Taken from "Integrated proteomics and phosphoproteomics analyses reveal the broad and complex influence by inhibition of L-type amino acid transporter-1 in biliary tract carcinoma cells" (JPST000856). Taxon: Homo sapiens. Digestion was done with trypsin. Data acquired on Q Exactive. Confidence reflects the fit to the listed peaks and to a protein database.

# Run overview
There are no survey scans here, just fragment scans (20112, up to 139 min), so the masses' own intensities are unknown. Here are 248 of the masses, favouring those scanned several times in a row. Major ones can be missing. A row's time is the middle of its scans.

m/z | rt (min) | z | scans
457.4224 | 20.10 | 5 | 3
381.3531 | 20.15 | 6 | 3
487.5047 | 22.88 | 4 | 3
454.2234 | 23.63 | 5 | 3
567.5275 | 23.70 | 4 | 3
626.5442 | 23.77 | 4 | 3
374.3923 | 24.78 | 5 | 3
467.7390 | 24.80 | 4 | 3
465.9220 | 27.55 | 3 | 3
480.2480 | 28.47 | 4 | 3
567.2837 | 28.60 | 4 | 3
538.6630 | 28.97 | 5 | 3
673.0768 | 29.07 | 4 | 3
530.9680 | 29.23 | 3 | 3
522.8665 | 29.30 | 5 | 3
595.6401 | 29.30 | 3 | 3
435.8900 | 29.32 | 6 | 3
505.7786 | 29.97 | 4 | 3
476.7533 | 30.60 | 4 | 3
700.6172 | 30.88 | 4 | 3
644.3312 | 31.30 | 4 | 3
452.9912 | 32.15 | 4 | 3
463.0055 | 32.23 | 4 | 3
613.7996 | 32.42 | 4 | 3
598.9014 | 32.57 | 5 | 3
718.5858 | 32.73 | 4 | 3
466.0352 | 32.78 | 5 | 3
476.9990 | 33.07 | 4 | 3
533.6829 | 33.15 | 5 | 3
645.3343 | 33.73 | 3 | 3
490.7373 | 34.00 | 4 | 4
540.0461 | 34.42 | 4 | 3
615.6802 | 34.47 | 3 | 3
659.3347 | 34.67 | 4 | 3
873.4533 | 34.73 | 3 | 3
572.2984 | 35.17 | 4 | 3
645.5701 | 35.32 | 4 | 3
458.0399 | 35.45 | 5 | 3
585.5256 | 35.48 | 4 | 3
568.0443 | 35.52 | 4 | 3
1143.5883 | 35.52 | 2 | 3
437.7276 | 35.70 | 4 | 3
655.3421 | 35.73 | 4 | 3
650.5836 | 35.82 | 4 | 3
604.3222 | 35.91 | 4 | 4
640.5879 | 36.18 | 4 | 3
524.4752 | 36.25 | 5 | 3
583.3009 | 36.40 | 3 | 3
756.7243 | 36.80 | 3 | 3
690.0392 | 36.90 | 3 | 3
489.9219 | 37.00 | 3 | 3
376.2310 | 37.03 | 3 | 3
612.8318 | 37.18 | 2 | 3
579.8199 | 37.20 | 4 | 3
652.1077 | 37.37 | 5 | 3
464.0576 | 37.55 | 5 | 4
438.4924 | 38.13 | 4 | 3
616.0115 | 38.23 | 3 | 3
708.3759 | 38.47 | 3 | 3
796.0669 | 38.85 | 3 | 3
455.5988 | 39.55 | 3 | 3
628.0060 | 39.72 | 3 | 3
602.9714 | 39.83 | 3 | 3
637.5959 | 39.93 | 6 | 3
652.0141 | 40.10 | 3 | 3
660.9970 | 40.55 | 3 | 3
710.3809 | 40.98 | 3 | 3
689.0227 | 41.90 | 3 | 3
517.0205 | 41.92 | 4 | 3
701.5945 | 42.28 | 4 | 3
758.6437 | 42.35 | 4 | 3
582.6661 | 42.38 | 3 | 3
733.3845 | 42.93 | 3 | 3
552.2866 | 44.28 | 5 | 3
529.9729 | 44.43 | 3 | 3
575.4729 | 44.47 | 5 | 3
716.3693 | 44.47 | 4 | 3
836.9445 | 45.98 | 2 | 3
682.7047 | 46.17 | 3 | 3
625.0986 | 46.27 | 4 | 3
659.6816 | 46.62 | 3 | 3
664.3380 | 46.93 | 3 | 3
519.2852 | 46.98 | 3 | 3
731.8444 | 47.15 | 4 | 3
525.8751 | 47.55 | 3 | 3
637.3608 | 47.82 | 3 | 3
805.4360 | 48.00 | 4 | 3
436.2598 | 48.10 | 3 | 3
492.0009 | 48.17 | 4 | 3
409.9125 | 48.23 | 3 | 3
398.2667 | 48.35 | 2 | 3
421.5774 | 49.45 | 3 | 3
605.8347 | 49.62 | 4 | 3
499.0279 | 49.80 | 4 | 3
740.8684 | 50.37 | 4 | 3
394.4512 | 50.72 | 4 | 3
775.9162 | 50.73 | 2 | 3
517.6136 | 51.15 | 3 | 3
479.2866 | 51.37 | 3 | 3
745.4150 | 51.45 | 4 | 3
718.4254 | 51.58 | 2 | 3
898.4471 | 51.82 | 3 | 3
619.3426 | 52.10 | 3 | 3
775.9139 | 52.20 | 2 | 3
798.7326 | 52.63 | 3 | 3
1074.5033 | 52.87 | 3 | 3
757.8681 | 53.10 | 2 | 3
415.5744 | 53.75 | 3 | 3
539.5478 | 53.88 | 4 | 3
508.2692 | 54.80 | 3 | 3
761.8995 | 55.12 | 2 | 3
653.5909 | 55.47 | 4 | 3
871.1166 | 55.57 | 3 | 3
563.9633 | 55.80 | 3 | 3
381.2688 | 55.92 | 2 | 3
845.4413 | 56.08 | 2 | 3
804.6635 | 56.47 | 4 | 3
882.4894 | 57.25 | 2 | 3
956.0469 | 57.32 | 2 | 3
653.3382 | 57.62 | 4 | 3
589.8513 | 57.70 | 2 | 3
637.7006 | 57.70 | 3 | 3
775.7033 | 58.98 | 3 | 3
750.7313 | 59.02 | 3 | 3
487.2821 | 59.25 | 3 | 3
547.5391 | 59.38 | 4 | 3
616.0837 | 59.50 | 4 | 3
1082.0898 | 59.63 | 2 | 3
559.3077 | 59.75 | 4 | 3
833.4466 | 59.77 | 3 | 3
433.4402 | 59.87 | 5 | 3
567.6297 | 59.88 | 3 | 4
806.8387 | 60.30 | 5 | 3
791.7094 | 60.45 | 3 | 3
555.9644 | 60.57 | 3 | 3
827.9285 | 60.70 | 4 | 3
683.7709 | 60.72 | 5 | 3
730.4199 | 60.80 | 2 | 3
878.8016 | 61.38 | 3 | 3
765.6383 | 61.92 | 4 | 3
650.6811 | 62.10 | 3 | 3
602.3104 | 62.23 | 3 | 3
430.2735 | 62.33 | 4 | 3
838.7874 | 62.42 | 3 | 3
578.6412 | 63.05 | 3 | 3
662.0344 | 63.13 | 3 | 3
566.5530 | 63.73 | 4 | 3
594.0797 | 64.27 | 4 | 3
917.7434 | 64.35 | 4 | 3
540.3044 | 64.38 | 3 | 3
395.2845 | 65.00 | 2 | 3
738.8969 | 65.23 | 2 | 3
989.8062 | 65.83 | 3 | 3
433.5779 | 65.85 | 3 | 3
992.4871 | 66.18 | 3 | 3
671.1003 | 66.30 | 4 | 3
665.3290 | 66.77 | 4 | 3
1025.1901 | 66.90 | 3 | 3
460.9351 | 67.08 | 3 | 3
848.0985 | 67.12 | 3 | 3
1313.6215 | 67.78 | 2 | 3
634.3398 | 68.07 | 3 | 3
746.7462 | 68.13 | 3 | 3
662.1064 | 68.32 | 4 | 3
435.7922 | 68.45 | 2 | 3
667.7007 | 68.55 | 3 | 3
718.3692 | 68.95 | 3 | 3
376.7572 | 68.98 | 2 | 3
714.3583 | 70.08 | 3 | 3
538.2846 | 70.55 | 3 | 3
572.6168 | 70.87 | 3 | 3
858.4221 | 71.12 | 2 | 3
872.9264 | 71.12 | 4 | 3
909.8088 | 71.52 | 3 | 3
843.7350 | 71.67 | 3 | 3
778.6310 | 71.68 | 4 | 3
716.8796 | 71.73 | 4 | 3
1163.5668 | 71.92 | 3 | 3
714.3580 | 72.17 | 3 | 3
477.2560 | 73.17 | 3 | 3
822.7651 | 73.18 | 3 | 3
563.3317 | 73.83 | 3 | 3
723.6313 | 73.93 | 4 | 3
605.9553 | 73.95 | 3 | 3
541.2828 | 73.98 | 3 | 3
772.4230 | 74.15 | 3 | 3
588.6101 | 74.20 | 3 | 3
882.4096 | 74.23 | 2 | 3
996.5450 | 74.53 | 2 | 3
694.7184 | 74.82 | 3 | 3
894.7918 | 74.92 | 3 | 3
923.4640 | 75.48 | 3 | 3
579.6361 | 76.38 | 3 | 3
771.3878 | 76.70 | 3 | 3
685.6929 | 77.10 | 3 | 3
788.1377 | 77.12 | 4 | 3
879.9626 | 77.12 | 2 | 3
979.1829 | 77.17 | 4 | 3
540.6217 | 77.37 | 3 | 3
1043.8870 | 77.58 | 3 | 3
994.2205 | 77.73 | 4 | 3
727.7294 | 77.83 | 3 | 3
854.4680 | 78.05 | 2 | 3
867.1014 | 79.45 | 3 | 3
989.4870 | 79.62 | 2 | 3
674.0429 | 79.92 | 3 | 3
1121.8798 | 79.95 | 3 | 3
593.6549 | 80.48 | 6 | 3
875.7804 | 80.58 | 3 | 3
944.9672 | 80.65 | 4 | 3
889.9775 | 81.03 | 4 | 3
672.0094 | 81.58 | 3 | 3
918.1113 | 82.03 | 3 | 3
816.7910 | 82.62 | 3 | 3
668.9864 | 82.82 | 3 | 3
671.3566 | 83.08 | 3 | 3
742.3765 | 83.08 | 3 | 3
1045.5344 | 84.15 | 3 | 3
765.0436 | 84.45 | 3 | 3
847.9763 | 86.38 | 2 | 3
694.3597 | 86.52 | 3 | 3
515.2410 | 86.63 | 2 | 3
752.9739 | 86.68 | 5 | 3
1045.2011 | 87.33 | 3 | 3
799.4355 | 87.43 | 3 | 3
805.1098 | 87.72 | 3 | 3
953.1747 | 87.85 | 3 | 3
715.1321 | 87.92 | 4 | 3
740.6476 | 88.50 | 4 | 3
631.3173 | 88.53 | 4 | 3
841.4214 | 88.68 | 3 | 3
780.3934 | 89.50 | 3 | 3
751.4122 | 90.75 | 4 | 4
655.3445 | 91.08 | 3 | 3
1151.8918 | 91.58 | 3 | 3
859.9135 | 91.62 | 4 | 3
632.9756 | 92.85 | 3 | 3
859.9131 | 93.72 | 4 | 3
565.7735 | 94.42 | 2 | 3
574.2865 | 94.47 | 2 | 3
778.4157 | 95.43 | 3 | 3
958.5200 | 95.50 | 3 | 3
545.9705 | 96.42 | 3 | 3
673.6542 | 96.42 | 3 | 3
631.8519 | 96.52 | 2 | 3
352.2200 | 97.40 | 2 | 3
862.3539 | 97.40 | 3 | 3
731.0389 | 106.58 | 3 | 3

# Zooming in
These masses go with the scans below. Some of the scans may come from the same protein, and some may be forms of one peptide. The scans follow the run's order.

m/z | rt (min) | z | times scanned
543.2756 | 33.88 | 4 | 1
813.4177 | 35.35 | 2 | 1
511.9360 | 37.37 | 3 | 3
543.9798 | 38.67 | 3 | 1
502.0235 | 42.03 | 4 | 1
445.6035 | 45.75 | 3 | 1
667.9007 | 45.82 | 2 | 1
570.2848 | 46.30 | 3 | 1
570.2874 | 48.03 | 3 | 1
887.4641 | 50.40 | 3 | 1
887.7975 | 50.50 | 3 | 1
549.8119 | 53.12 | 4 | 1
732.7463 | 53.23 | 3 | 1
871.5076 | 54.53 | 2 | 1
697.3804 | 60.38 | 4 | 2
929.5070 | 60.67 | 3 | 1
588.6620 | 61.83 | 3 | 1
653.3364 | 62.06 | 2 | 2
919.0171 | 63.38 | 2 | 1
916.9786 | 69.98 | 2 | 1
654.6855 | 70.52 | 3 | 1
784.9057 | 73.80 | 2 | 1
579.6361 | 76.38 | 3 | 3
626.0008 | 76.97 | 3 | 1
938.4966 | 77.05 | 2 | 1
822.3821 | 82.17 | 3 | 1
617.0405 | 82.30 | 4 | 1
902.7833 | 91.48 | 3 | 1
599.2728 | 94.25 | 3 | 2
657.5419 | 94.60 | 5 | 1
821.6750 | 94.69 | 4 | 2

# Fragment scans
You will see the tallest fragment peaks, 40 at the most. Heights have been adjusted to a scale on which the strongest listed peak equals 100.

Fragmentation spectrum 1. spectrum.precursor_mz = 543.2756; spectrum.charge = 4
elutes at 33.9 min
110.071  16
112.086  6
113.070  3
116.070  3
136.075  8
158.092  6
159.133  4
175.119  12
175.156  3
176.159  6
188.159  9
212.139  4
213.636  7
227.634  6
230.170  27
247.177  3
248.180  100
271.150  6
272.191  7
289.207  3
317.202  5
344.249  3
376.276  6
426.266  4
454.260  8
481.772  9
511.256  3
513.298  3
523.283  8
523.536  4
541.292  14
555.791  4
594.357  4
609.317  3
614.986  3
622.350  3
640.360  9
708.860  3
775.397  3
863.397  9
Assignment: (tmt)-SHSVPRS(ph)PSQGSYSRAR with an M+2 precursor [60%]; (tmt)-SHSVPRSPSQGSYS(ph)RAR with an M+2 precursor [5%]
The doubt is over which residue is modified.
From: Pleckstrin homology domain-containing family A member 6 (PLEKHA6, Q9Y2H5), if the peptide is right
Labelled peaks under the best match: 110.071 imm. H, 112.086 imm. R-NH3, 136.075 imm. Y, 158.092 y1-NH3, 175.119 y1, 227.634 b2++, 230.170 cleaved tag, 271.150 b3++, 289.207 a1, 317.202 b1, 426.266 a2, 454.260 b2, 481.772 b7-H3PO4++, 513.298 a3, 523.283 b3-H2O, 541.292 b3, 622.350 b4-H2O, 640.360 b4

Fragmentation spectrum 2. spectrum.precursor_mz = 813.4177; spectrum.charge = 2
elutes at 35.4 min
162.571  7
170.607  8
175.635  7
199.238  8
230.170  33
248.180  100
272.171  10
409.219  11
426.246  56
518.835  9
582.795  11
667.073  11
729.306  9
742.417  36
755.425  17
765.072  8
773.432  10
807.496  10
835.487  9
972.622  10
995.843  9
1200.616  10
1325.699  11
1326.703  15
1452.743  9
Assignment: unidentified

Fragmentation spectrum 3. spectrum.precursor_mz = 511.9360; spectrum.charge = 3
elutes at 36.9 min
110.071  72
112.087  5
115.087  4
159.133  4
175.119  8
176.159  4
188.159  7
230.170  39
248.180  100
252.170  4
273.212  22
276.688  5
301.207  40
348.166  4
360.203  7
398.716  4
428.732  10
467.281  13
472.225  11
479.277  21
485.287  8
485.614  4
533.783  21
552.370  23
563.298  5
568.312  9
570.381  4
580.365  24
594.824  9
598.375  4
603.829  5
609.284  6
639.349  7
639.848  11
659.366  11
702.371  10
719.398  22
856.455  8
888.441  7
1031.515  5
Assignment: (tmt)-REFGDS(ph)K(tmt)R with an M+1 precursor [35%]
From: Eukaryotic translation initiation factor 4E transporter (EIF4ENIF1, Q9NRA8), if the peptide is right
Labelled peaks: 112.087 imm. R-NH3, 175.119 y1, 230.170 cleaved tag, 301.207 y3-H3PO4++, 360.203 b4++, 702.371 b4-NH3, 719.398 b4

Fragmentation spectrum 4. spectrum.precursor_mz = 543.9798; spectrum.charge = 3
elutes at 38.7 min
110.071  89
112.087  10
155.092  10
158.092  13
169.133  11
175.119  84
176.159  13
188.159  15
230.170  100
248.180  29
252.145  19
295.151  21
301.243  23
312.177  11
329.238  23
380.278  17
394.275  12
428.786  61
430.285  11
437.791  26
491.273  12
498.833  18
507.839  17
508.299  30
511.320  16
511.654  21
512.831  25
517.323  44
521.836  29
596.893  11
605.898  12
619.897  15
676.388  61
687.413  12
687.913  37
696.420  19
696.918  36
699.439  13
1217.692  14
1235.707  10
Assignment: (tmt)-VTK(tmt)S(ph)PAPVHR [99%]
From: Eukaryotic translation initiation factor 4E transporter (EIF4ENIF1, Q9NRA8)
Labelled peaks: 110.071 imm. H, 112.087 imm. R-NH3, 158.092 y1-NH3, 175.119 y1, 230.170 cleaved tag, 295.151 y2-NH3, 301.243 a1, 312.177 y2, 329.238 b1, 394.275 b3++, 428.786 b4-H3PO4++, 430.285 b2, 491.273 y4-NH3, 508.299 y4, 511.320 parent-H3PO4+++, 511.654 parent-H3PO4+++ 13C, 512.831 b6-H3PO4++, 676.388 y6

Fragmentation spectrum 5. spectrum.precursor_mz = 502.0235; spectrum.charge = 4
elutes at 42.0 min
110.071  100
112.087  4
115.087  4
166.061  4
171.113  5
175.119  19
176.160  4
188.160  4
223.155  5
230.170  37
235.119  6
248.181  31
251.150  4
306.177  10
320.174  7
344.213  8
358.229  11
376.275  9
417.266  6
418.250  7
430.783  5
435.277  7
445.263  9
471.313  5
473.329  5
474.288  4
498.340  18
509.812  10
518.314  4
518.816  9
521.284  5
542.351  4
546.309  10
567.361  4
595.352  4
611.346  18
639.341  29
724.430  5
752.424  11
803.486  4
Assignment: (tmt)-NTGHLHPTPRS(ph)PLLR [90%]; (tmt)-NTGHLHPT(ph)PRSPLLR [10%]
The doubt is over which residue is modified.
From: Isoform 3 of Dystonin (DST, Q03001-3)
Labelled peaks under the best match: 110.071 imm. H, 112.087 imm. R-NH3, 175.119 y1, 223.155 HL-CO internal, 230.170 cleaved tag, 235.119 HP internal, 251.150 HL internal, 320.174 b4++, 344.213 b1, 417.266 a2, 445.263 b2, 474.288 a3, 498.340 y4, 509.812 y9-H3PO4++, 567.361 y5-H3PO4, 611.346 a4, 639.341 b4, 724.430 a5, 752.424 b5

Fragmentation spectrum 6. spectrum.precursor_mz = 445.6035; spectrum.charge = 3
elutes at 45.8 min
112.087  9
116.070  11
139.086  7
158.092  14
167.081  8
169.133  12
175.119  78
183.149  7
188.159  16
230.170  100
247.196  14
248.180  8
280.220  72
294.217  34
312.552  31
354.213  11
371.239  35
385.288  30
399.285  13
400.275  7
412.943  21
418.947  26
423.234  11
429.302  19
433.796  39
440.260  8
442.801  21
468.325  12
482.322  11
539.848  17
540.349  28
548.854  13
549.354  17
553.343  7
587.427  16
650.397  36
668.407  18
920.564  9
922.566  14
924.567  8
Assignment: (tmt)-K(tmt)PLS(ph)PVR [99%]
From: Exonuclease 1 (EXO1, Q9UQ84)
Labelled peaks: 112.087 imm. R-NH3, 158.092 y1-NH3, 175.119 y1, 230.170 cleaved tag, 294.217 b1++, 354.213 y3-NH3, 371.239 y3, 399.285 b3++, 412.943 parent-H3PO4+++, 433.796 b4-H3PO4++, 440.260 y4-H3PO4, 482.322 b5-H3PO4++, 553.343 y5-H3PO4, 587.427 b1, 650.397 y6-H3PO4

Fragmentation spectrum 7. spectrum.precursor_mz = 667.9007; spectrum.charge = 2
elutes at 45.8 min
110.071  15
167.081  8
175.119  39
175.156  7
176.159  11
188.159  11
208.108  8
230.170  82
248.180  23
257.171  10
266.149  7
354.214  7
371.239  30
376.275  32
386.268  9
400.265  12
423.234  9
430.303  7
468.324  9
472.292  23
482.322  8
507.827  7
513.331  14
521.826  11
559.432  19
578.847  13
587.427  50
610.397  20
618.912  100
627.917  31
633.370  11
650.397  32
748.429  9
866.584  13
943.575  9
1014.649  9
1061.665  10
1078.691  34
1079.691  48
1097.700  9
The same neutral mass as scan 6, at another charge and at about the same time. Recurring here: that scan's b1, y1 and y3.
Assignment: (tmt)-K(tmt)PLS(ph)PVR [98%]
From: Exonuclease 1 (EXO1, Q9UQ84)
Labelled peaks: 175.119 y1, 230.170 cleaved tag, 354.214 y3-NH3, 371.239 y3, 482.322 b5-H3PO4++, 559.432 a1, 587.427 b1, 618.912 parent-H3PO4++, 650.397 y6-H3PO4, 866.584 b4-H3PO4

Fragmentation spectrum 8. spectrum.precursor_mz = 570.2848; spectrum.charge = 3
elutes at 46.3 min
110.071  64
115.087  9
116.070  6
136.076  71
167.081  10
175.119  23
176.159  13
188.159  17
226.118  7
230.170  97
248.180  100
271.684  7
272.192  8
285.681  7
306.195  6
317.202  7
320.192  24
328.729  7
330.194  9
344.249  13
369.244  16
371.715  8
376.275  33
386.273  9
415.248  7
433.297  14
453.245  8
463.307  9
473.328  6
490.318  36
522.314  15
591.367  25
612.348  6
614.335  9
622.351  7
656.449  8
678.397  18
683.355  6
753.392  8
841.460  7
Assignment: (tmt)-RPSS(ph)MYSTGGK(tmt) [80%]; (tmt)-RPS(ph)SMYSTGGK(tmt) [10%]
The doubt is over which residue is modified.
From: Tripartite motif-containing protein 3 (TRIM3, O75382)
Labelled peaks under the best match: 136.076 imm. Y, 230.170 cleaved tag, 285.681 b3++, 320.192 b4-H3PO4++, 376.275 y1, 386.273 b1, 433.297 y2, 490.318 y3, 591.367 y4, 678.397 y5, 841.460 y6

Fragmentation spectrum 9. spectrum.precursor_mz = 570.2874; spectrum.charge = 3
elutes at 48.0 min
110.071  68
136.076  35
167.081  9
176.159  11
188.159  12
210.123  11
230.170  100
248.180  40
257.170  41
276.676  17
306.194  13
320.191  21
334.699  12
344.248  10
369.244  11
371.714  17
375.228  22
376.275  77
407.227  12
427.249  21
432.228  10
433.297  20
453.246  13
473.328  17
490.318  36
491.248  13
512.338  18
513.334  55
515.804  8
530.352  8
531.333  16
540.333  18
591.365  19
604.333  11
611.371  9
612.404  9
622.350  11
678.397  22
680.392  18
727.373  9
Assignment: (tmt)-RPS(ph)SMYSTGGK(tmt) [85%]; (tmt)-RPSS(ph)MYSTGGK(tmt) [10%]
The doubt is over which residue is modified.
From: Tripartite motif-containing protein 3 (TRIM3, O75382)
Labelled peaks under the best match: 136.076 imm. Y, 230.170 cleaved tag, 276.676 b3-H3PO4++, 320.191 b4-H3PO4++, 376.275 y1, 433.297 y2, 490.318 y3, 591.365 y4, 678.397 y5

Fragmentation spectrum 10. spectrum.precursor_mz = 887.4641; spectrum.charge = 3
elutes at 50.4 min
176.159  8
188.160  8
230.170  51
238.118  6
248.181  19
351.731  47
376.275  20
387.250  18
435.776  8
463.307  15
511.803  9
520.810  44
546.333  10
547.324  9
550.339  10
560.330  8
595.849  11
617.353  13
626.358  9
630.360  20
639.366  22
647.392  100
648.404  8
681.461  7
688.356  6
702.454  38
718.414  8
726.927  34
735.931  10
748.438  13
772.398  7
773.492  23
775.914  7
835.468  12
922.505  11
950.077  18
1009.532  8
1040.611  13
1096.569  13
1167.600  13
Assignment: (tmt)-K(tmt)DAPTS(ph)PASVASSSSTPSSK(tmt) with an M+1 precursor [90%]; (tmt)-K(tmt)DAPT(ph)SPASVASSSSTPSSK(tmt) with an M+1 precursor [10%]
The doubt is over which residue is modified.
From: Transducin-like enhancer protein 3 (TLE3, Q04726)
Labelled peaks under the best match: 230.170 cleaved tag, 351.731 b2++, 376.275 y1, 387.250 b3++, 435.776 b4++, 463.307 y2, 520.810 b6-H3PO4++, 550.339 y3, 630.360 y4-NH3, 647.392 y4, 688.356 b9-H2O++, 702.454 b2, 748.438 y5, 773.492 b3, 835.468 y6, 922.505 y7, 1009.532 y8, 1040.611 b6-H3PO4, 1096.569 y9, 1167.600 y10

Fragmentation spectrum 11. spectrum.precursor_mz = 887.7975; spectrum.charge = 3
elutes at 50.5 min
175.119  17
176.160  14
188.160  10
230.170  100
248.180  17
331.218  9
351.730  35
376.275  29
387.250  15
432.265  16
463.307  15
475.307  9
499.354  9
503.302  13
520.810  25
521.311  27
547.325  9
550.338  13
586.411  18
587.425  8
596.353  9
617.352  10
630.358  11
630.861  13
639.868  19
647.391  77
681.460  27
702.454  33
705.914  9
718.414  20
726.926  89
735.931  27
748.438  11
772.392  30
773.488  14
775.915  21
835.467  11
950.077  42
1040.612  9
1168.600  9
Assignment: (tmt)-K(tmt)DAPTS(ph)PASVASSSSTPSSK(tmt) with an M+2 precursor [85%]; (tmt)-K(tmt)DAPT(ph)SPASVASSSSTPSSK(tmt) with an M+2 precursor [10%]
The doubt is over which residue is modified.
From: Transducin-like enhancer protein 3 (TLE3, Q04726)
Labelled peaks under the best match: 230.170 cleaved tag, 351.730 b2++, 376.275 y1, 387.250 b3++, 463.307 y2, 520.810 b6-H3PO4++, 521.311 b6-H3PO4++ 13C, 550.338 y3, 587.425 b1, 630.358 y4-NH3, 647.391 y4, 702.454 b2, 748.438 y5, 773.488 b3, 835.467 y6, 1040.612 b6-H3PO4

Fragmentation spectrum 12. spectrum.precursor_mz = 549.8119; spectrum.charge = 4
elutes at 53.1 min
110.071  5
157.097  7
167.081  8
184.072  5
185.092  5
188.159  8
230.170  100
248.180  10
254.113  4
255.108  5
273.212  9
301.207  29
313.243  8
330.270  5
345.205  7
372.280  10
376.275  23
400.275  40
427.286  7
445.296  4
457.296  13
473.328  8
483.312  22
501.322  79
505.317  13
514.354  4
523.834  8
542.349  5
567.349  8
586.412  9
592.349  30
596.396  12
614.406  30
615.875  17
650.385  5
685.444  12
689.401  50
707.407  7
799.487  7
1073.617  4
Assignment: (tmt)-AVTIANS(ph)PSK(tmt)PSEK(tmt) [99%]
From: Serum response factor-binding protein 1 (SRFBP1, Q8NEF9)
Labelled peaks: 157.097 PS-CO internal, 167.081 PS-H2O internal, 185.092 PS internal, 230.170 cleaved tag, 273.212 a1, 301.207 b1, 345.205 y4++, 372.280 a2, 376.275 y1, 400.275 b2, 427.286 SK(tmt)-H2O internal, 445.296 SK(tmt) internal, 473.328 a3, 483.312 b3-H2O, 501.322 b3, 505.317 y2, 523.834 y5++, 542.349 PSK(tmt) internal, 567.349 y6++, 586.412 a4, 592.349 y3, 596.396 b4-H2O, 614.406 b4, 615.875 y7++, 650.385 y8-H3PO4++, 685.444 b5, 689.401 y4, 707.407 y9-H3PO4++, 799.487 b6

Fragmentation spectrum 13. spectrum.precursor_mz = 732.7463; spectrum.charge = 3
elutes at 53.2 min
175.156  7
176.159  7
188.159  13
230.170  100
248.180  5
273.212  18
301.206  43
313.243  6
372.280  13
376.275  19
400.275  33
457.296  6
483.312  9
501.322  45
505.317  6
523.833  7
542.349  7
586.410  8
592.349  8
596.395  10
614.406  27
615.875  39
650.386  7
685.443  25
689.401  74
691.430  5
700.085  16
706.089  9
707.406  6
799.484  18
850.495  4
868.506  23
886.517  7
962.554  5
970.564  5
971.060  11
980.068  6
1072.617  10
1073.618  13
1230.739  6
The same neutral mass as scan 12, at another charge and at about the same time. Recurring here: scan 12's b5, b6, y1, y2, y3, y4, y5++ and y7++.
Assignment: (tmt)-AVTIANS(ph)PSK(tmt)PSEK(tmt) [99%]
From: Serum response factor-binding protein 1 (SRFBP1, Q8NEF9)
Labelled peaks: 230.170 cleaved tag, 273.212 a1, 301.206 b1, 372.280 a2, 376.275 y1, 400.275 b2, 483.312 b3-H2O, 501.322 b3, 505.317 y2, 523.833 y5++, 542.349 PSK(tmt) internal, 586.410 a4, 592.349 y3, 596.395 b4-H2O, 614.406 b4, 615.875 y7++, 650.386 y8-H3PO4++, 685.443 b5, 689.401 y4, 700.085 parent-H3PO4+++, 707.406 y9-H3PO4++, 799.484 b6, 868.506 b7-H3PO4, 1230.739 y7

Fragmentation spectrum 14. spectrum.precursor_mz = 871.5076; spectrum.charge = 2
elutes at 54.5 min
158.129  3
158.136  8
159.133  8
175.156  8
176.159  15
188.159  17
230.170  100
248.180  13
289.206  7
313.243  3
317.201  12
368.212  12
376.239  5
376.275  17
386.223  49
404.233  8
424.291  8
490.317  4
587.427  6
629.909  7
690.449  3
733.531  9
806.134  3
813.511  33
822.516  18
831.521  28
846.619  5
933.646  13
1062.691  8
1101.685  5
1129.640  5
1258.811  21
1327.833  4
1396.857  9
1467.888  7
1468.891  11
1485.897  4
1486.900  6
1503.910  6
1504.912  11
Assignment: (tmt)-SS(ph)PVESLK(tmt)K(tmt) [99%]
From: Eukaryotic translation initiation factor 4E transporter (EIF4ENIF1, Q9NRA8)
Labelled peaks: 230.170 cleaved tag, 289.206 a1, 317.201 b1, 376.275 y1, 386.223 b2-H3PO4, 629.909 y7++, 733.531 y2, 822.516 parent-H3PO4++, 846.619 y3, 933.646 y4, 1062.691 y5, 1258.811 y7, 1327.833 y8-H3PO4

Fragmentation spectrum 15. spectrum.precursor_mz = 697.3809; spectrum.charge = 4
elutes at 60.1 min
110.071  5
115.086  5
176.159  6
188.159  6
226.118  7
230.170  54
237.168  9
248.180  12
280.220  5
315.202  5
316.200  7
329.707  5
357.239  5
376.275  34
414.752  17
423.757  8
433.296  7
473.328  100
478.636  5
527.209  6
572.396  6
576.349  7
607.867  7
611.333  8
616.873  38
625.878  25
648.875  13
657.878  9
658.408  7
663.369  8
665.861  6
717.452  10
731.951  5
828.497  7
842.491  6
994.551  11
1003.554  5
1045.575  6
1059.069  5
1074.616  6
Assignment: (tmt)-K(tmt)GS(ph)DALRPPVPQGEDEVPK(tmt) [90%]
From: EH domain-binding protein 1-like protein 1 (EHBP1L1, Q8N3D4)
Labelled peaks: 230.170 cleaved tag, 237.168 y2++, 357.239 b3-H3PO4++, 376.275 y1, 414.752 b4-H3PO4++, 473.328 y2, 527.209 PQGED internal, 572.396 y3, 828.497 b4-H3PO4, 994.551 b15-H3PO4++, 1059.069 b16-H3PO4++

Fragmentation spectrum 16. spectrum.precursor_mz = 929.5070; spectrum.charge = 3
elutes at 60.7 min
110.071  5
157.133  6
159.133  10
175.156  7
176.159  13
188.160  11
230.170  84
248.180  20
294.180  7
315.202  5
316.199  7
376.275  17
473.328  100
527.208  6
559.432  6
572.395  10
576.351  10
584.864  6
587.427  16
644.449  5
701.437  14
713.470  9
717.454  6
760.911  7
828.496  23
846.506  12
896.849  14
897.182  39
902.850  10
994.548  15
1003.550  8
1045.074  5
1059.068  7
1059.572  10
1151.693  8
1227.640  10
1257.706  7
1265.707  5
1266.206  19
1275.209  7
The same neutral mass as scan 15, at another charge. The peaks in common include scan 15's y1, y2 and y3.
Assignment: (tmt)-K(tmt)GS(ph)DALRPPVPQGEDEVPK(tmt) [99%]
From: EH domain-binding protein 1-like protein 1 (EHBP1L1, Q8N3D4)
Labelled peaks: 230.170 cleaved tag, 294.180 PPV internal, 376.275 y1, 473.328 y2, 527.208 PQGED internal, 559.432 a1, 572.395 y3, 584.864 b7-H3PO4++, 587.427 b1, 644.449 b2, 701.437 y4, 713.470 b3-H3PO4, 760.911 y12++, 828.496 b4-H3PO4, 896.849 parent-H3PO4+++, 897.182 parent-H3PO4+++ 13C, 994.548 b15-H3PO4++, 1059.068 b16-H3PO4++, 1059.572 b16-H3PO4++ 13C, 1227.640 y9

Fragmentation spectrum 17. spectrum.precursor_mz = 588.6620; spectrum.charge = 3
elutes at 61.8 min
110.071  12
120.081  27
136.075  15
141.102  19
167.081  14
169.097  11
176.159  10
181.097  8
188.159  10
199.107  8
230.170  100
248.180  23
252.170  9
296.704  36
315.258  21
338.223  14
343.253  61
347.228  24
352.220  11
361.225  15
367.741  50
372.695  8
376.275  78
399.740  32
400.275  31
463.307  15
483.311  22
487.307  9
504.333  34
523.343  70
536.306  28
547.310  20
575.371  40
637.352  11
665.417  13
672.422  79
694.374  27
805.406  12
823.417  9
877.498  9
Assignment: (tmt)-LPT(ph)PTSSVPAQK(tmt) [95%]
From: WW domain-containing adapter protein with coiled-coil (WAC, Q9BTA9)
Labelled peaks: 230.170 cleaved tag, 315.258 a1, 343.253 b1, 376.275 y1, 487.307 y2-NH3, 504.333 y2, 523.343 b3-H3PO4, 575.371 y3, 672.422 y4

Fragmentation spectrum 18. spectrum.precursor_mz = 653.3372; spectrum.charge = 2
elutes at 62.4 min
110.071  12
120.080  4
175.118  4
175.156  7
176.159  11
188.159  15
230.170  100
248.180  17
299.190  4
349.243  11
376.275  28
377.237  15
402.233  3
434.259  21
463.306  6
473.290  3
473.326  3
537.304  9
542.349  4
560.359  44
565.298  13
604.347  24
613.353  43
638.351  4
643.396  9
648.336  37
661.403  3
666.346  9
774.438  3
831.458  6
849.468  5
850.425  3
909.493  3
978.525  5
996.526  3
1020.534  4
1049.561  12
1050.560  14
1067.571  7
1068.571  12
Assignment: (tmt)-FGMT(ph)PSK(tmt) [99%]
From: Transitional endoplasmic reticulum ATPase (VCP, P55072)
Labelled peaks: 120.080 imm. F, 230.170 cleaved tag, 349.243 a1, 376.275 y1, 377.237 b1, 434.259 b2, 463.306 y2, 537.304 a3, 542.349 y3-H2O, 560.359 y3, 565.298 b3, 604.347 parent-H3PO4++, 643.396 y4-H3PO4, 648.336 b4-H3PO4, 774.438 y5-H3PO4, 831.458 y6-H3PO4

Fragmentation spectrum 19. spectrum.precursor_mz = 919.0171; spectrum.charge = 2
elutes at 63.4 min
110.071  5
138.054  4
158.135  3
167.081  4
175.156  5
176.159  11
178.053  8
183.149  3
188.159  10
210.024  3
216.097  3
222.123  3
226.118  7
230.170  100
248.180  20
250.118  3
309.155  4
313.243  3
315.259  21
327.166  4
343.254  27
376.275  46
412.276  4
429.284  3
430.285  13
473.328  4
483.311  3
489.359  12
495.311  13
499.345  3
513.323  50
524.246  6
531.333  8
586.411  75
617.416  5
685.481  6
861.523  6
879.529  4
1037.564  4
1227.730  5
Assignment: (tmt)-ISTPQT(ph)NTVPIK(tmt) [60%]; (tmt)-ISTPQTNT(ph)VPIK(tmt) [30%]; (tmt)-IST(ph)PQTNTVPIK(tmt) [10%]
The doubt is over which residue is modified.
From: WW domain-containing adapter protein with coiled-coil (WAC, Q9BTA9)
Labelled peaks under the best match: 216.097 NT internal, 226.118 PQ internal, 230.170 cleaved tag, 309.155 TPQ-H2O internal, 315.259 a1, 327.166 TPQ internal, 343.254 b1, 376.275 y1, 412.276 b2-H2O, 430.285 b2, 489.359 y2, 513.323 b3-H2O, 531.333 b3, 586.411 y3, 685.481 y4

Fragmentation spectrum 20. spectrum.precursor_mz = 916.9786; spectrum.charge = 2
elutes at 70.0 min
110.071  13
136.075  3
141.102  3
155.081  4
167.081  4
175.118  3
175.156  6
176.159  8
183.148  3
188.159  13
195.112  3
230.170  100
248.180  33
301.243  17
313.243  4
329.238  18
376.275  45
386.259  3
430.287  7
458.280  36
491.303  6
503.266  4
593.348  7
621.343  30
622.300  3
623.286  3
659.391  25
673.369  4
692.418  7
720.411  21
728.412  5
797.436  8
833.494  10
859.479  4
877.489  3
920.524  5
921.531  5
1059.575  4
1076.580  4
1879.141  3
Assignment: (tmt)-VEYVLSSS(ph)PADK(tmt) [95%]
From: Pumilio homolog 2 (PUM2, Q8TB72)
Labelled peaks: 136.075 imm. Y, 230.170 cleaved tag, 301.243 a1, 329.238 b1, 376.275 y1, 430.287 a2, 458.280 b2, 491.303 y2, 593.348 a3, 621.343 b3, 659.391 y4, 692.418 a4, 720.411 b4, 728.412 y5-H3PO4, 833.494 b5, 920.524 b6, 1076.580 b8-H3PO4

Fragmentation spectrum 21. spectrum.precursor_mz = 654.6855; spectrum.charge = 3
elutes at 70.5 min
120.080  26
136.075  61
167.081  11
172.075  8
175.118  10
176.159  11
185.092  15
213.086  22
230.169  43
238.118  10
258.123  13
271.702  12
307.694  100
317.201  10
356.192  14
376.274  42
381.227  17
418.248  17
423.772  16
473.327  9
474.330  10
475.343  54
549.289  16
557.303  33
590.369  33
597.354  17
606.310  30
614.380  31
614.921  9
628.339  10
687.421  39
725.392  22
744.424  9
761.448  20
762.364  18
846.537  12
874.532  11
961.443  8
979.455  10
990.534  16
Assignment: (tmt)-RIDFIPVS(ph)PAPSPTR [99%]
From: PPP2R1A-PPP2R2A-interacting phosphatase regulator 1 (PABIR1, Q96E09)
Labelled peaks: 120.080 imm. F, 175.118 y1, 230.169 cleaved tag, 307.694 b3++, 356.192 y3-NH3, 381.227 b4++, 557.303 y5, 597.354 b3-NH3, 614.380 b3, 628.339 y6, 725.392 y7, 744.424 b4-NH3, 761.448 b4, 846.537 a5, 874.532 b5, 990.534 y10-H3PO4

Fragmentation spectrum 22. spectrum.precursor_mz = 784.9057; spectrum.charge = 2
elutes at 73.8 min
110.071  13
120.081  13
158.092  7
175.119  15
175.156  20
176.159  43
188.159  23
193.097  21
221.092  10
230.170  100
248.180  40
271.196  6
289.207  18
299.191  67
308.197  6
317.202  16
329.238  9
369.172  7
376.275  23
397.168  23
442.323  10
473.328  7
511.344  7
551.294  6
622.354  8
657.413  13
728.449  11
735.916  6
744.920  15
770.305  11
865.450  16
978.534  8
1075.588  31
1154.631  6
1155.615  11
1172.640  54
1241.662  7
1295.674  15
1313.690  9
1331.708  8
Assignment: (tmt)-S(ph)PPLSQVFQTR [99%]
From: Eukaryotic translation initiation factor 4E transporter (EIF4ENIF1, Q9NRA8)
Labelled peaks: 120.081 imm. F, 158.092 y1-NH3, 175.119 y1, 230.170 cleaved tag, 308.197 PPL internal, 369.172 a1, 397.168 b1, 551.294 y4, 622.354 PPLSQV internal, 735.916 parent-H3PO4++, 865.450 y7, 978.534 y8, 1075.588 y9, 1154.631 y10-H2O, 1155.615 y10-NH3, 1172.640 y10

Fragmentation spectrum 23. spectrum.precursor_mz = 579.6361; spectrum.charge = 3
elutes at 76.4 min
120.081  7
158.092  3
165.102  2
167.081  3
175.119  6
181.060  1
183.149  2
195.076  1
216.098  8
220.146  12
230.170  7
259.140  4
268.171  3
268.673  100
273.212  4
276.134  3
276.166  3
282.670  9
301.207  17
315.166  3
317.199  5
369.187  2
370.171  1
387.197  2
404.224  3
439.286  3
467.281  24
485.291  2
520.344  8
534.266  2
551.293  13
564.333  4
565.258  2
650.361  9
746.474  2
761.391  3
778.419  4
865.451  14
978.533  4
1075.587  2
Relative to scan 22, this peptide measures about 168.09 Da heavier. Recurring here: scan 22's y1, y4, y7, y8 and y9. Shifted by that mass: scan 22's b1 to 565.258 (b3 here).
Assignment: (tmt)-APS(ph)PPLSQVFQTR [99%]
From: Eukaryotic translation initiation factor 4E transporter (EIF4ENIF1, Q9NRA8)
Labelled peaks: 120.081 imm. F, 158.092 y1-NH3, 175.119 y1, 216.098 SQ internal, 230.170 cleaved tag, 259.140 y2-NH3, 273.212 a1, 276.134 FQ internal, 276.166 y2, 301.207 b1, 315.166 SQV internal, 387.197 y3-NH3, 404.224 y3, 467.281 b3-H3PO4, 534.266 y4-NH3, 551.293 y4, 564.333 b4-H3PO4, 565.258 b3, 650.361 y5, 761.391 y6-NH3, 778.419 y6, 865.451 y7, 978.533 y8, 1075.587 y9

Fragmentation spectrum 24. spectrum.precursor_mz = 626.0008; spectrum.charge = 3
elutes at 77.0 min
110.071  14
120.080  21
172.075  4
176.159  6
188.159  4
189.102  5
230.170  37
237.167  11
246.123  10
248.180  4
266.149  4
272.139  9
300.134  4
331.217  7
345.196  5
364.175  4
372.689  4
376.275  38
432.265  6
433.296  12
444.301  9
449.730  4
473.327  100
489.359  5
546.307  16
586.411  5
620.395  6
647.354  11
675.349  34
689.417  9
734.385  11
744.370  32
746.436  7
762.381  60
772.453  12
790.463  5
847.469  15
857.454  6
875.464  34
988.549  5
Assignment: (tmt)-TTNESLLTS(ph)FPK(tmt) [85%]; (tmt)-TTNESLLT(ph)SFPK(tmt) [15%]
The doubt is over which residue is modified.
From: RB1-inducible coiled-coil protein 1 (RB1CC1, Q8TDY2)
Labelled peaks under the best match: 120.080 imm. F, 230.170 cleaved tag, 237.167 y2++, 331.217 b1, 376.275 y1, 432.265 b2, 473.327 y2, 546.307 b3, 620.395 y3, 647.354 a4, 675.349 b4, 689.417 y4-H3PO4, 734.385 a5, 744.370 b5-H2O, 762.381 b5, 790.463 y5-H3PO4, 847.469 a6, 857.454 b6-H2O, 875.464 b6, 988.549 b7

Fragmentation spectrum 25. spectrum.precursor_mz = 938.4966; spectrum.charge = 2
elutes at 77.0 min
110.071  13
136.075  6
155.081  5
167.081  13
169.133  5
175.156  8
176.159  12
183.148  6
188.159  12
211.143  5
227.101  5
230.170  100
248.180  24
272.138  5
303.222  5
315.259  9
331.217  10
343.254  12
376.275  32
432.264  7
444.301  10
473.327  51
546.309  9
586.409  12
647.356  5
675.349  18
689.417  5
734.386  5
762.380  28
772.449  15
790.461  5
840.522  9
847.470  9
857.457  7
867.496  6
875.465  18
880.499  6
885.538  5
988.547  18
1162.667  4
Same neutral mass as scan 24, at another charge and at about the same time. Shared peaks include scan 24's b2, b3, b4, b5, b6, b7, y1 and y2.
Assignment: (tmt)-TTNESLLTS(ph)FPK(tmt) [90%]; (tmt)-TTNESLLT(ph)SFPK(tmt) [10%]
The doubt is over which residue is modified.
From: RB1-inducible coiled-coil protein 1 (RB1CC1, Q8TDY2)
Labelled peaks under the best match: 230.170 cleaved tag, 303.222 a1, 331.217 b1, 376.275 y1, 432.264 b2, 473.327 y2, 546.309 b3, 647.356 a4, 675.349 b4, 689.417 y4-H3PO4, 734.386 a5, 762.380 b5, 790.461 y5-H3PO4, 847.470 a6, 857.457 b6-H2O, 875.465 b6, 988.547 b7

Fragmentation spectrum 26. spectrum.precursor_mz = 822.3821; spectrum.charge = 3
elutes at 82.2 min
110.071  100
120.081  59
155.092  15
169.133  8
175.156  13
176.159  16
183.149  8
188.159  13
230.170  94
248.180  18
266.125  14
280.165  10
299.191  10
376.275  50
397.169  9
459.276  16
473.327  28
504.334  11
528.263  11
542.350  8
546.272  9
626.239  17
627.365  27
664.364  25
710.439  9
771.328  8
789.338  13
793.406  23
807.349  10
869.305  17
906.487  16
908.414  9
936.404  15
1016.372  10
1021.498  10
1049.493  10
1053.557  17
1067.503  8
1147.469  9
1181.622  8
Assignment: (tmt)-S(ph)GGDC(cam)TFIHQFIEC(cam)QK(tmt) [99%]
From: Sarcolemmal membrane-associated protein (SLMAP, Q14BN4)
Labelled peaks: 110.071 imm. H, 120.081 imm. F, 230.170 cleaved tag, 266.125 HQ internal, 376.275 y1, 397.169 b1, 504.334 y2, 528.263 b4-H3PO4, 626.239 b4, 664.364 y3, 771.328 b11-H2O++, 789.338 b6-H3PO4, 793.406 y4, 869.305 b6-H2O, 906.487 y5, 936.404 b7-H3PO4, 1016.372 b7-H2O, 1049.493 b8-H3PO4, 1053.557 y6, 1147.469 b8, 1181.622 y7

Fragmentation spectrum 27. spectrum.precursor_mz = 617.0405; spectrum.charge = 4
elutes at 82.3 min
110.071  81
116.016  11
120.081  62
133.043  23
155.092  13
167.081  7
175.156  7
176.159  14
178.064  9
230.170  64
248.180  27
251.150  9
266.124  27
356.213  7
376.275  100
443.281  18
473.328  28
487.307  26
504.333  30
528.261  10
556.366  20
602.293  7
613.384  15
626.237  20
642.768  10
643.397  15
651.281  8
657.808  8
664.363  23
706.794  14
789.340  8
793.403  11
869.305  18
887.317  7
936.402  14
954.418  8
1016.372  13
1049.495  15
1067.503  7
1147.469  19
Same neutral mass as scan 26, in a different charge state and at about the same time. The peaks in common include that scan's b4, b8, y1, y2, y3 and y4.
Assignment: (tmt)-S(ph)GGDC(cam)TFIHQFIEC(cam)QK(tmt) [99%]
From: Sarcolemmal membrane-associated protein (SLMAP, Q14BN4)
Labelled peaks: 110.071 imm. H, 120.081 imm. F, 133.043 imm. C(cam), 230.170 cleaved tag, 251.150 IH internal, 266.124 HQ internal, 356.213 b2-H3PO4, 376.275 y1, 487.307 y2-NH3, 504.333 y2, 528.261 b4-H3PO4, 626.237 b4, 642.768 b9++, 657.808 b10-H3PO4++, 664.363 y3, 706.794 b10++, 789.340 b6-H3PO4, 793.403 y4, 869.305 b6-H2O, 887.317 b6, 936.402 b7-H3PO4, 1016.372 b7-H2O, 1049.495 b8-H3PO4, 1147.469 b8

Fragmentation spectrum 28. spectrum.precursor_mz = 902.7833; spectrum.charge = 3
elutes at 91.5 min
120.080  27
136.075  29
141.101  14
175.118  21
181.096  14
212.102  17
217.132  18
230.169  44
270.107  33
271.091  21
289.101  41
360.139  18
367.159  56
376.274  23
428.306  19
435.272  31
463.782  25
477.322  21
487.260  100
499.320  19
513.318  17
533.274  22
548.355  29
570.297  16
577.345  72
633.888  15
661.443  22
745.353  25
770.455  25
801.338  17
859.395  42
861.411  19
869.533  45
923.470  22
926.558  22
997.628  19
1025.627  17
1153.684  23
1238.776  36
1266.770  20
Assignment: (tmt)-ESSPDNPFFESS(ph)PTTLLATK(tmt) [45%]; (tmt)-ESSPDNPFFESSPTT(ph)LLATK(tmt) [20%]; (tmt)-ESSPDNPFFESSPT(ph)TLLATK(tmt) [15%]; (tmt)-ESSPDNPFFES(ph)SPTTLLATK(tmt) [10%]
The doubt is over which residue is modified.
From: Golgin-45 (BLZF1, Q9H2G9)
Labelled peaks under the best match: 120.080 imm. F, 230.169 cleaved tag, 376.274 y1, 477.322 y2, 533.274 b3, 548.355 y3, 661.443 y4, 745.353 b5, 859.395 b6

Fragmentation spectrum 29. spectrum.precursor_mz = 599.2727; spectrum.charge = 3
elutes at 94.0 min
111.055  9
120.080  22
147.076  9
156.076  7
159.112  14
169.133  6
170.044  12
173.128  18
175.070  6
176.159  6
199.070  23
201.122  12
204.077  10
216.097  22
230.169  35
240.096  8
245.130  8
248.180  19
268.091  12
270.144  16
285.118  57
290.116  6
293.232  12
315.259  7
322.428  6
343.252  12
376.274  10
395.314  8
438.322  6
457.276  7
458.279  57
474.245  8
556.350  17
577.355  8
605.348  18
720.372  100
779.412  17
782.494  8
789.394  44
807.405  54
Assignment: (tmt)-IDFDSVSSIMASS(ph)Q [45%]; (tmt)-IDFDSVS(ph)SIMASSQ [25%]; (tmt)-IDFDSVSS(ph)IMASSQ [15%]; (tmt)-IDFDSVSSIMAS(ph)SQ [10%]
The doubt is over which residue is modified.
From: Eukaryotic translation initiation factor 3 subunit K (EIF3K, Q9UBQ5)
Labelled peaks under the best match: 120.080 imm. F, 147.076 y1, 173.128 SI-CO internal, 175.070 SS internal, 201.122 SI internal, 216.097 y2-H3PO4, 230.169 cleaved tag, 245.130 IM internal, 290.116 MAS internal, 315.259 a1, 343.252 b1, 458.279 b2, 577.355 a3, 605.348 b3, 720.372 b4, 779.412 a5, 789.394 b5-H2O, 807.405 b5

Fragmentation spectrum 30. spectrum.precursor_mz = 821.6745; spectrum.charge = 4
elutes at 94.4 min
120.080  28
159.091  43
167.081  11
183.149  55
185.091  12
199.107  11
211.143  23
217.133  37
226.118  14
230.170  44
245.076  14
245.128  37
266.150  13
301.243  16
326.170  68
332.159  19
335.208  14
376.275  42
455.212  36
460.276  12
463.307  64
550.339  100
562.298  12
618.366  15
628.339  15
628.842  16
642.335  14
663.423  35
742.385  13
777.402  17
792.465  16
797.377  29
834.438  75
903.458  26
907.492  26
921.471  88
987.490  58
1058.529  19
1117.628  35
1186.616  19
Assignment: (tmt)-VSTTTDSPVS(ph)PAQAASPFIPLDELSSK(tmt) [85%]
From: PPP2R1A-PPP2R2A-interacting phosphatase regulator 1 (PABIR1, Q96E09)
Labelled peaks: 120.080 imm. F, 167.081 SP-H2O internal, 183.149 IP-CO internal, 185.091 SP internal, 211.143 IP internal, 217.133 PF-CO internal, 230.170 cleaved tag, 245.076 DE internal, 245.128 PF internal, 301.243 a1, 326.170 PLD internal, 332.159 SPF internal, 376.275 y1, 455.212 PLDE internal, 463.307 y2, 550.339 y3, 618.366 b4, 663.423 y4, 792.465 y5, 834.438 b6, 903.458 b7-H2O, 907.492 y6, 921.471 b7, 1117.628 y8, 1186.616 b10-H3PO4

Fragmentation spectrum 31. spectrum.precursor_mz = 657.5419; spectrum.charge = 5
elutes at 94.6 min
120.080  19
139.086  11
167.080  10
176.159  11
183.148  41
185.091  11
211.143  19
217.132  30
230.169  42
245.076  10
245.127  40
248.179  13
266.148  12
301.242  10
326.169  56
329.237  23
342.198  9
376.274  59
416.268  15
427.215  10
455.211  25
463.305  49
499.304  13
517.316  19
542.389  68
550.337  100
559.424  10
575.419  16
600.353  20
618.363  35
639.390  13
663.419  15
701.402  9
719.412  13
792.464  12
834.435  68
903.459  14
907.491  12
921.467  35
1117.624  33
The same neutral mass as scan 30, in a different charge state and at about the same time. The peaks in common include scan 30's b7, y1, y2, y3, y4, y5, y6 and y8.
Assignment: (tmt)-VSTTTDSPVS(ph)PAQAASPFIPLDELSSK(tmt) [70%]; (tmt)-VSTTTDSPVSPAQAAS(ph)PFIPLDELSSK(tmt) [25%]
The doubt is over which residue is modified.
From: PPP2R1A-PPP2R2A-interacting phosphatase regulator 1 (PABIR1, Q96E09)
Labelled peaks under the best match: 120.080 imm. F, 167.080 SP-H2O internal, 183.148 IP-CO internal, 185.091 SP internal, 211.143 IP internal, 217.132 PF-CO internal, 230.169 cleaved tag, 245.076 DE internal, 245.127 PF internal, 301.242 a1, 326.169 PLD internal, 329.237 b1, 376.274 y1, 416.268 b2, 455.211 PLDE internal, 463.305 y2, 499.304 b3-H2O, 517.316 b3, 550.337 y3, 600.353 b4-H2O, 618.363 b4, 663.419 y4, 701.402 b5-H2O, 719.412 b5, 792.464 y5, 834.435 b6, 903.459 b7-H2O, 907.491 y6, 921.467 b7, 1117.624 y8

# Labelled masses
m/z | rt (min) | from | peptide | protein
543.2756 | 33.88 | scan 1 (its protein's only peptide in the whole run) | (tmt)-SHSVPRS(ph)PSQGSYSRAR with an M+2 precursor (uncertain) | PLEKHA6, if the peptide is right (rests on one peptide)
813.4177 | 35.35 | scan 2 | unknown | -
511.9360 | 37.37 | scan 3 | (tmt)-REFGDS(ph)K(tmt)R with an M+1 precursor (only a guess) | EIF4ENIF1, if the peptide is right
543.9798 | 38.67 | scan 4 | (tmt)-VTK(tmt)S(ph)PAPVHR | EIF4ENIF1
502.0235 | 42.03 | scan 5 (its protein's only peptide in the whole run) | (tmt)-NTGHLHPTPRS(ph)PLLR (site uncertain) | DST (rests on one peptide)
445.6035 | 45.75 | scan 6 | (tmt)-K(tmt)PLS(ph)PVR | EXO1
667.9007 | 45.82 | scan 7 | (tmt)-K(tmt)PLS(ph)PVR | EXO1
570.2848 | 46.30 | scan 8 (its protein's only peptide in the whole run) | (tmt)-RPSS(ph)MYSTGGK(tmt) (site uncertain) | TRIM3 (rests on one peptide)
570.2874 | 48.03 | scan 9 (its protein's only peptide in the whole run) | (tmt)-RPS(ph)SMYSTGGK(tmt) (site uncertain) | TRIM3 (rests on one peptide)
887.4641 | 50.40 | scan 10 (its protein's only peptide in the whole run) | (tmt)-K(tmt)DAPTS(ph)PASVASSSSTPSSK(tmt) with an M+1 precursor (site uncertain) | TLE3 (rests on one peptide)
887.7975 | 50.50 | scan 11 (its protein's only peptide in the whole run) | (tmt)-K(tmt)DAPTS(ph)PASVASSSSTPSSK(tmt) with an M+2 precursor (site uncertain) | TLE3 (rests on one peptide)
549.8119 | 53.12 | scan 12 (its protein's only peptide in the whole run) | (tmt)-AVTIANS(ph)PSK(tmt)PSEK(tmt) | SRFBP1 (rests on one peptide)
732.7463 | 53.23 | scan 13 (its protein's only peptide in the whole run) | (tmt)-AVTIANS(ph)PSK(tmt)PSEK(tmt) | SRFBP1 (rests on one peptide)
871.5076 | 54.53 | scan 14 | (tmt)-SS(ph)PVESLK(tmt)K(tmt) | EIF4ENIF1
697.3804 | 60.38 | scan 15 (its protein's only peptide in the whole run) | (tmt)-K(tmt)GS(ph)DALRPPVPQGEDEVPK(tmt) | EHBP1L1 (rests on one peptide)
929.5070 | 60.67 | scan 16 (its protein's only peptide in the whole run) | (tmt)-K(tmt)GS(ph)DALRPPVPQGEDEVPK(tmt) | EHBP1L1 (rests on one peptide)
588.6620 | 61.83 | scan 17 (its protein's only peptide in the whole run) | (tmt)-LPT(ph)PTSSVPAQK(tmt) | WAC (rests on one peptide)
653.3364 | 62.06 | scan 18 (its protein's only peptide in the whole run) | (tmt)-FGMT(ph)PSK(tmt) | VCP (rests on one peptide)
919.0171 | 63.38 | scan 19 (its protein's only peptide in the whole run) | (tmt)-ISTPQT(ph)NTVPIK(tmt) (site uncertain) | WAC (rests on one peptide)
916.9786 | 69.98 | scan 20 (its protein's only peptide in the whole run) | (tmt)-VEYVLSSS(ph)PADK(tmt) | PUM2 (rests on one peptide)
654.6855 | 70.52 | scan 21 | (tmt)-RIDFIPVS(ph)PAPSPTR | PABIR1
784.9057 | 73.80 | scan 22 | (tmt)-S(ph)PPLSQVFQTR | EIF4ENIF1
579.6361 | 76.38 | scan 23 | (tmt)-APS(ph)PPLSQVFQTR | EIF4ENIF1
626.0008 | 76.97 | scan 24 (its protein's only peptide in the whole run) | (tmt)-TTNESLLTS(ph)FPK(tmt) (site uncertain) | RB1CC1 (rests on one peptide)
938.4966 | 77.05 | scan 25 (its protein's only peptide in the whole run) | (tmt)-TTNESLLTS(ph)FPK(tmt) (site uncertain) | RB1CC1 (rests on one peptide)
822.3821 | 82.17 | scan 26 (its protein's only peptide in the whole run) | (tmt)-S(ph)GGDC(cam)TFIHQFIEC(cam)QK(tmt) | SLMAP (rests on one peptide)
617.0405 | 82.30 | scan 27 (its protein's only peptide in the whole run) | (tmt)-S(ph)GGDC(cam)TFIHQFIEC(cam)QK(tmt) | SLMAP (rests on one peptide)
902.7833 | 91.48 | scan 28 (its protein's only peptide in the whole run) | (tmt)-ESSPDNPFFESS(ph)PTTLLATK(tmt) (site uncertain) | BLZF1 (rests on one peptide)
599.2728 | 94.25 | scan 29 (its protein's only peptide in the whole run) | (tmt)-IDFDSVSSIMASS(ph)Q (site uncertain) | EIF3K (rests on one peptide)
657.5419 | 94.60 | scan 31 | (tmt)-VSTTTDSPVS(ph)PAQAASPFIPLDELSSK(tmt) (site uncertain) | PABIR1
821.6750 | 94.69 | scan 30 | (tmt)-VSTTTDSPVS(ph)PAQAASPFIPLDELSSK(tmt) | PABIR1

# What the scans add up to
- Scans 4, 14, 22 and 23: 4 peptides of Eukaryotic translation initiation factor 4E transporter (EIF4ENIF1, Q9NRA8). These scans cover residues 77-85, 562-574 and 667-676 of its 985 residues. Scan 3 may belong here too.
- Scans 17 and 19: 2 peptides of WW domain-containing adapter protein with coiled-coil (WAC, Q9BTA9). These scans cover residues 291-302 and 455-466 of its 647 residues.
- Scans 21, 30 and 31: 2 peptides of PPP2R1A-PPP2R2A-interacting phosphatase regulator 1 (PABIR1, Q96E09). These scans cover residues 136-150 and 261-287 of its 287 residues.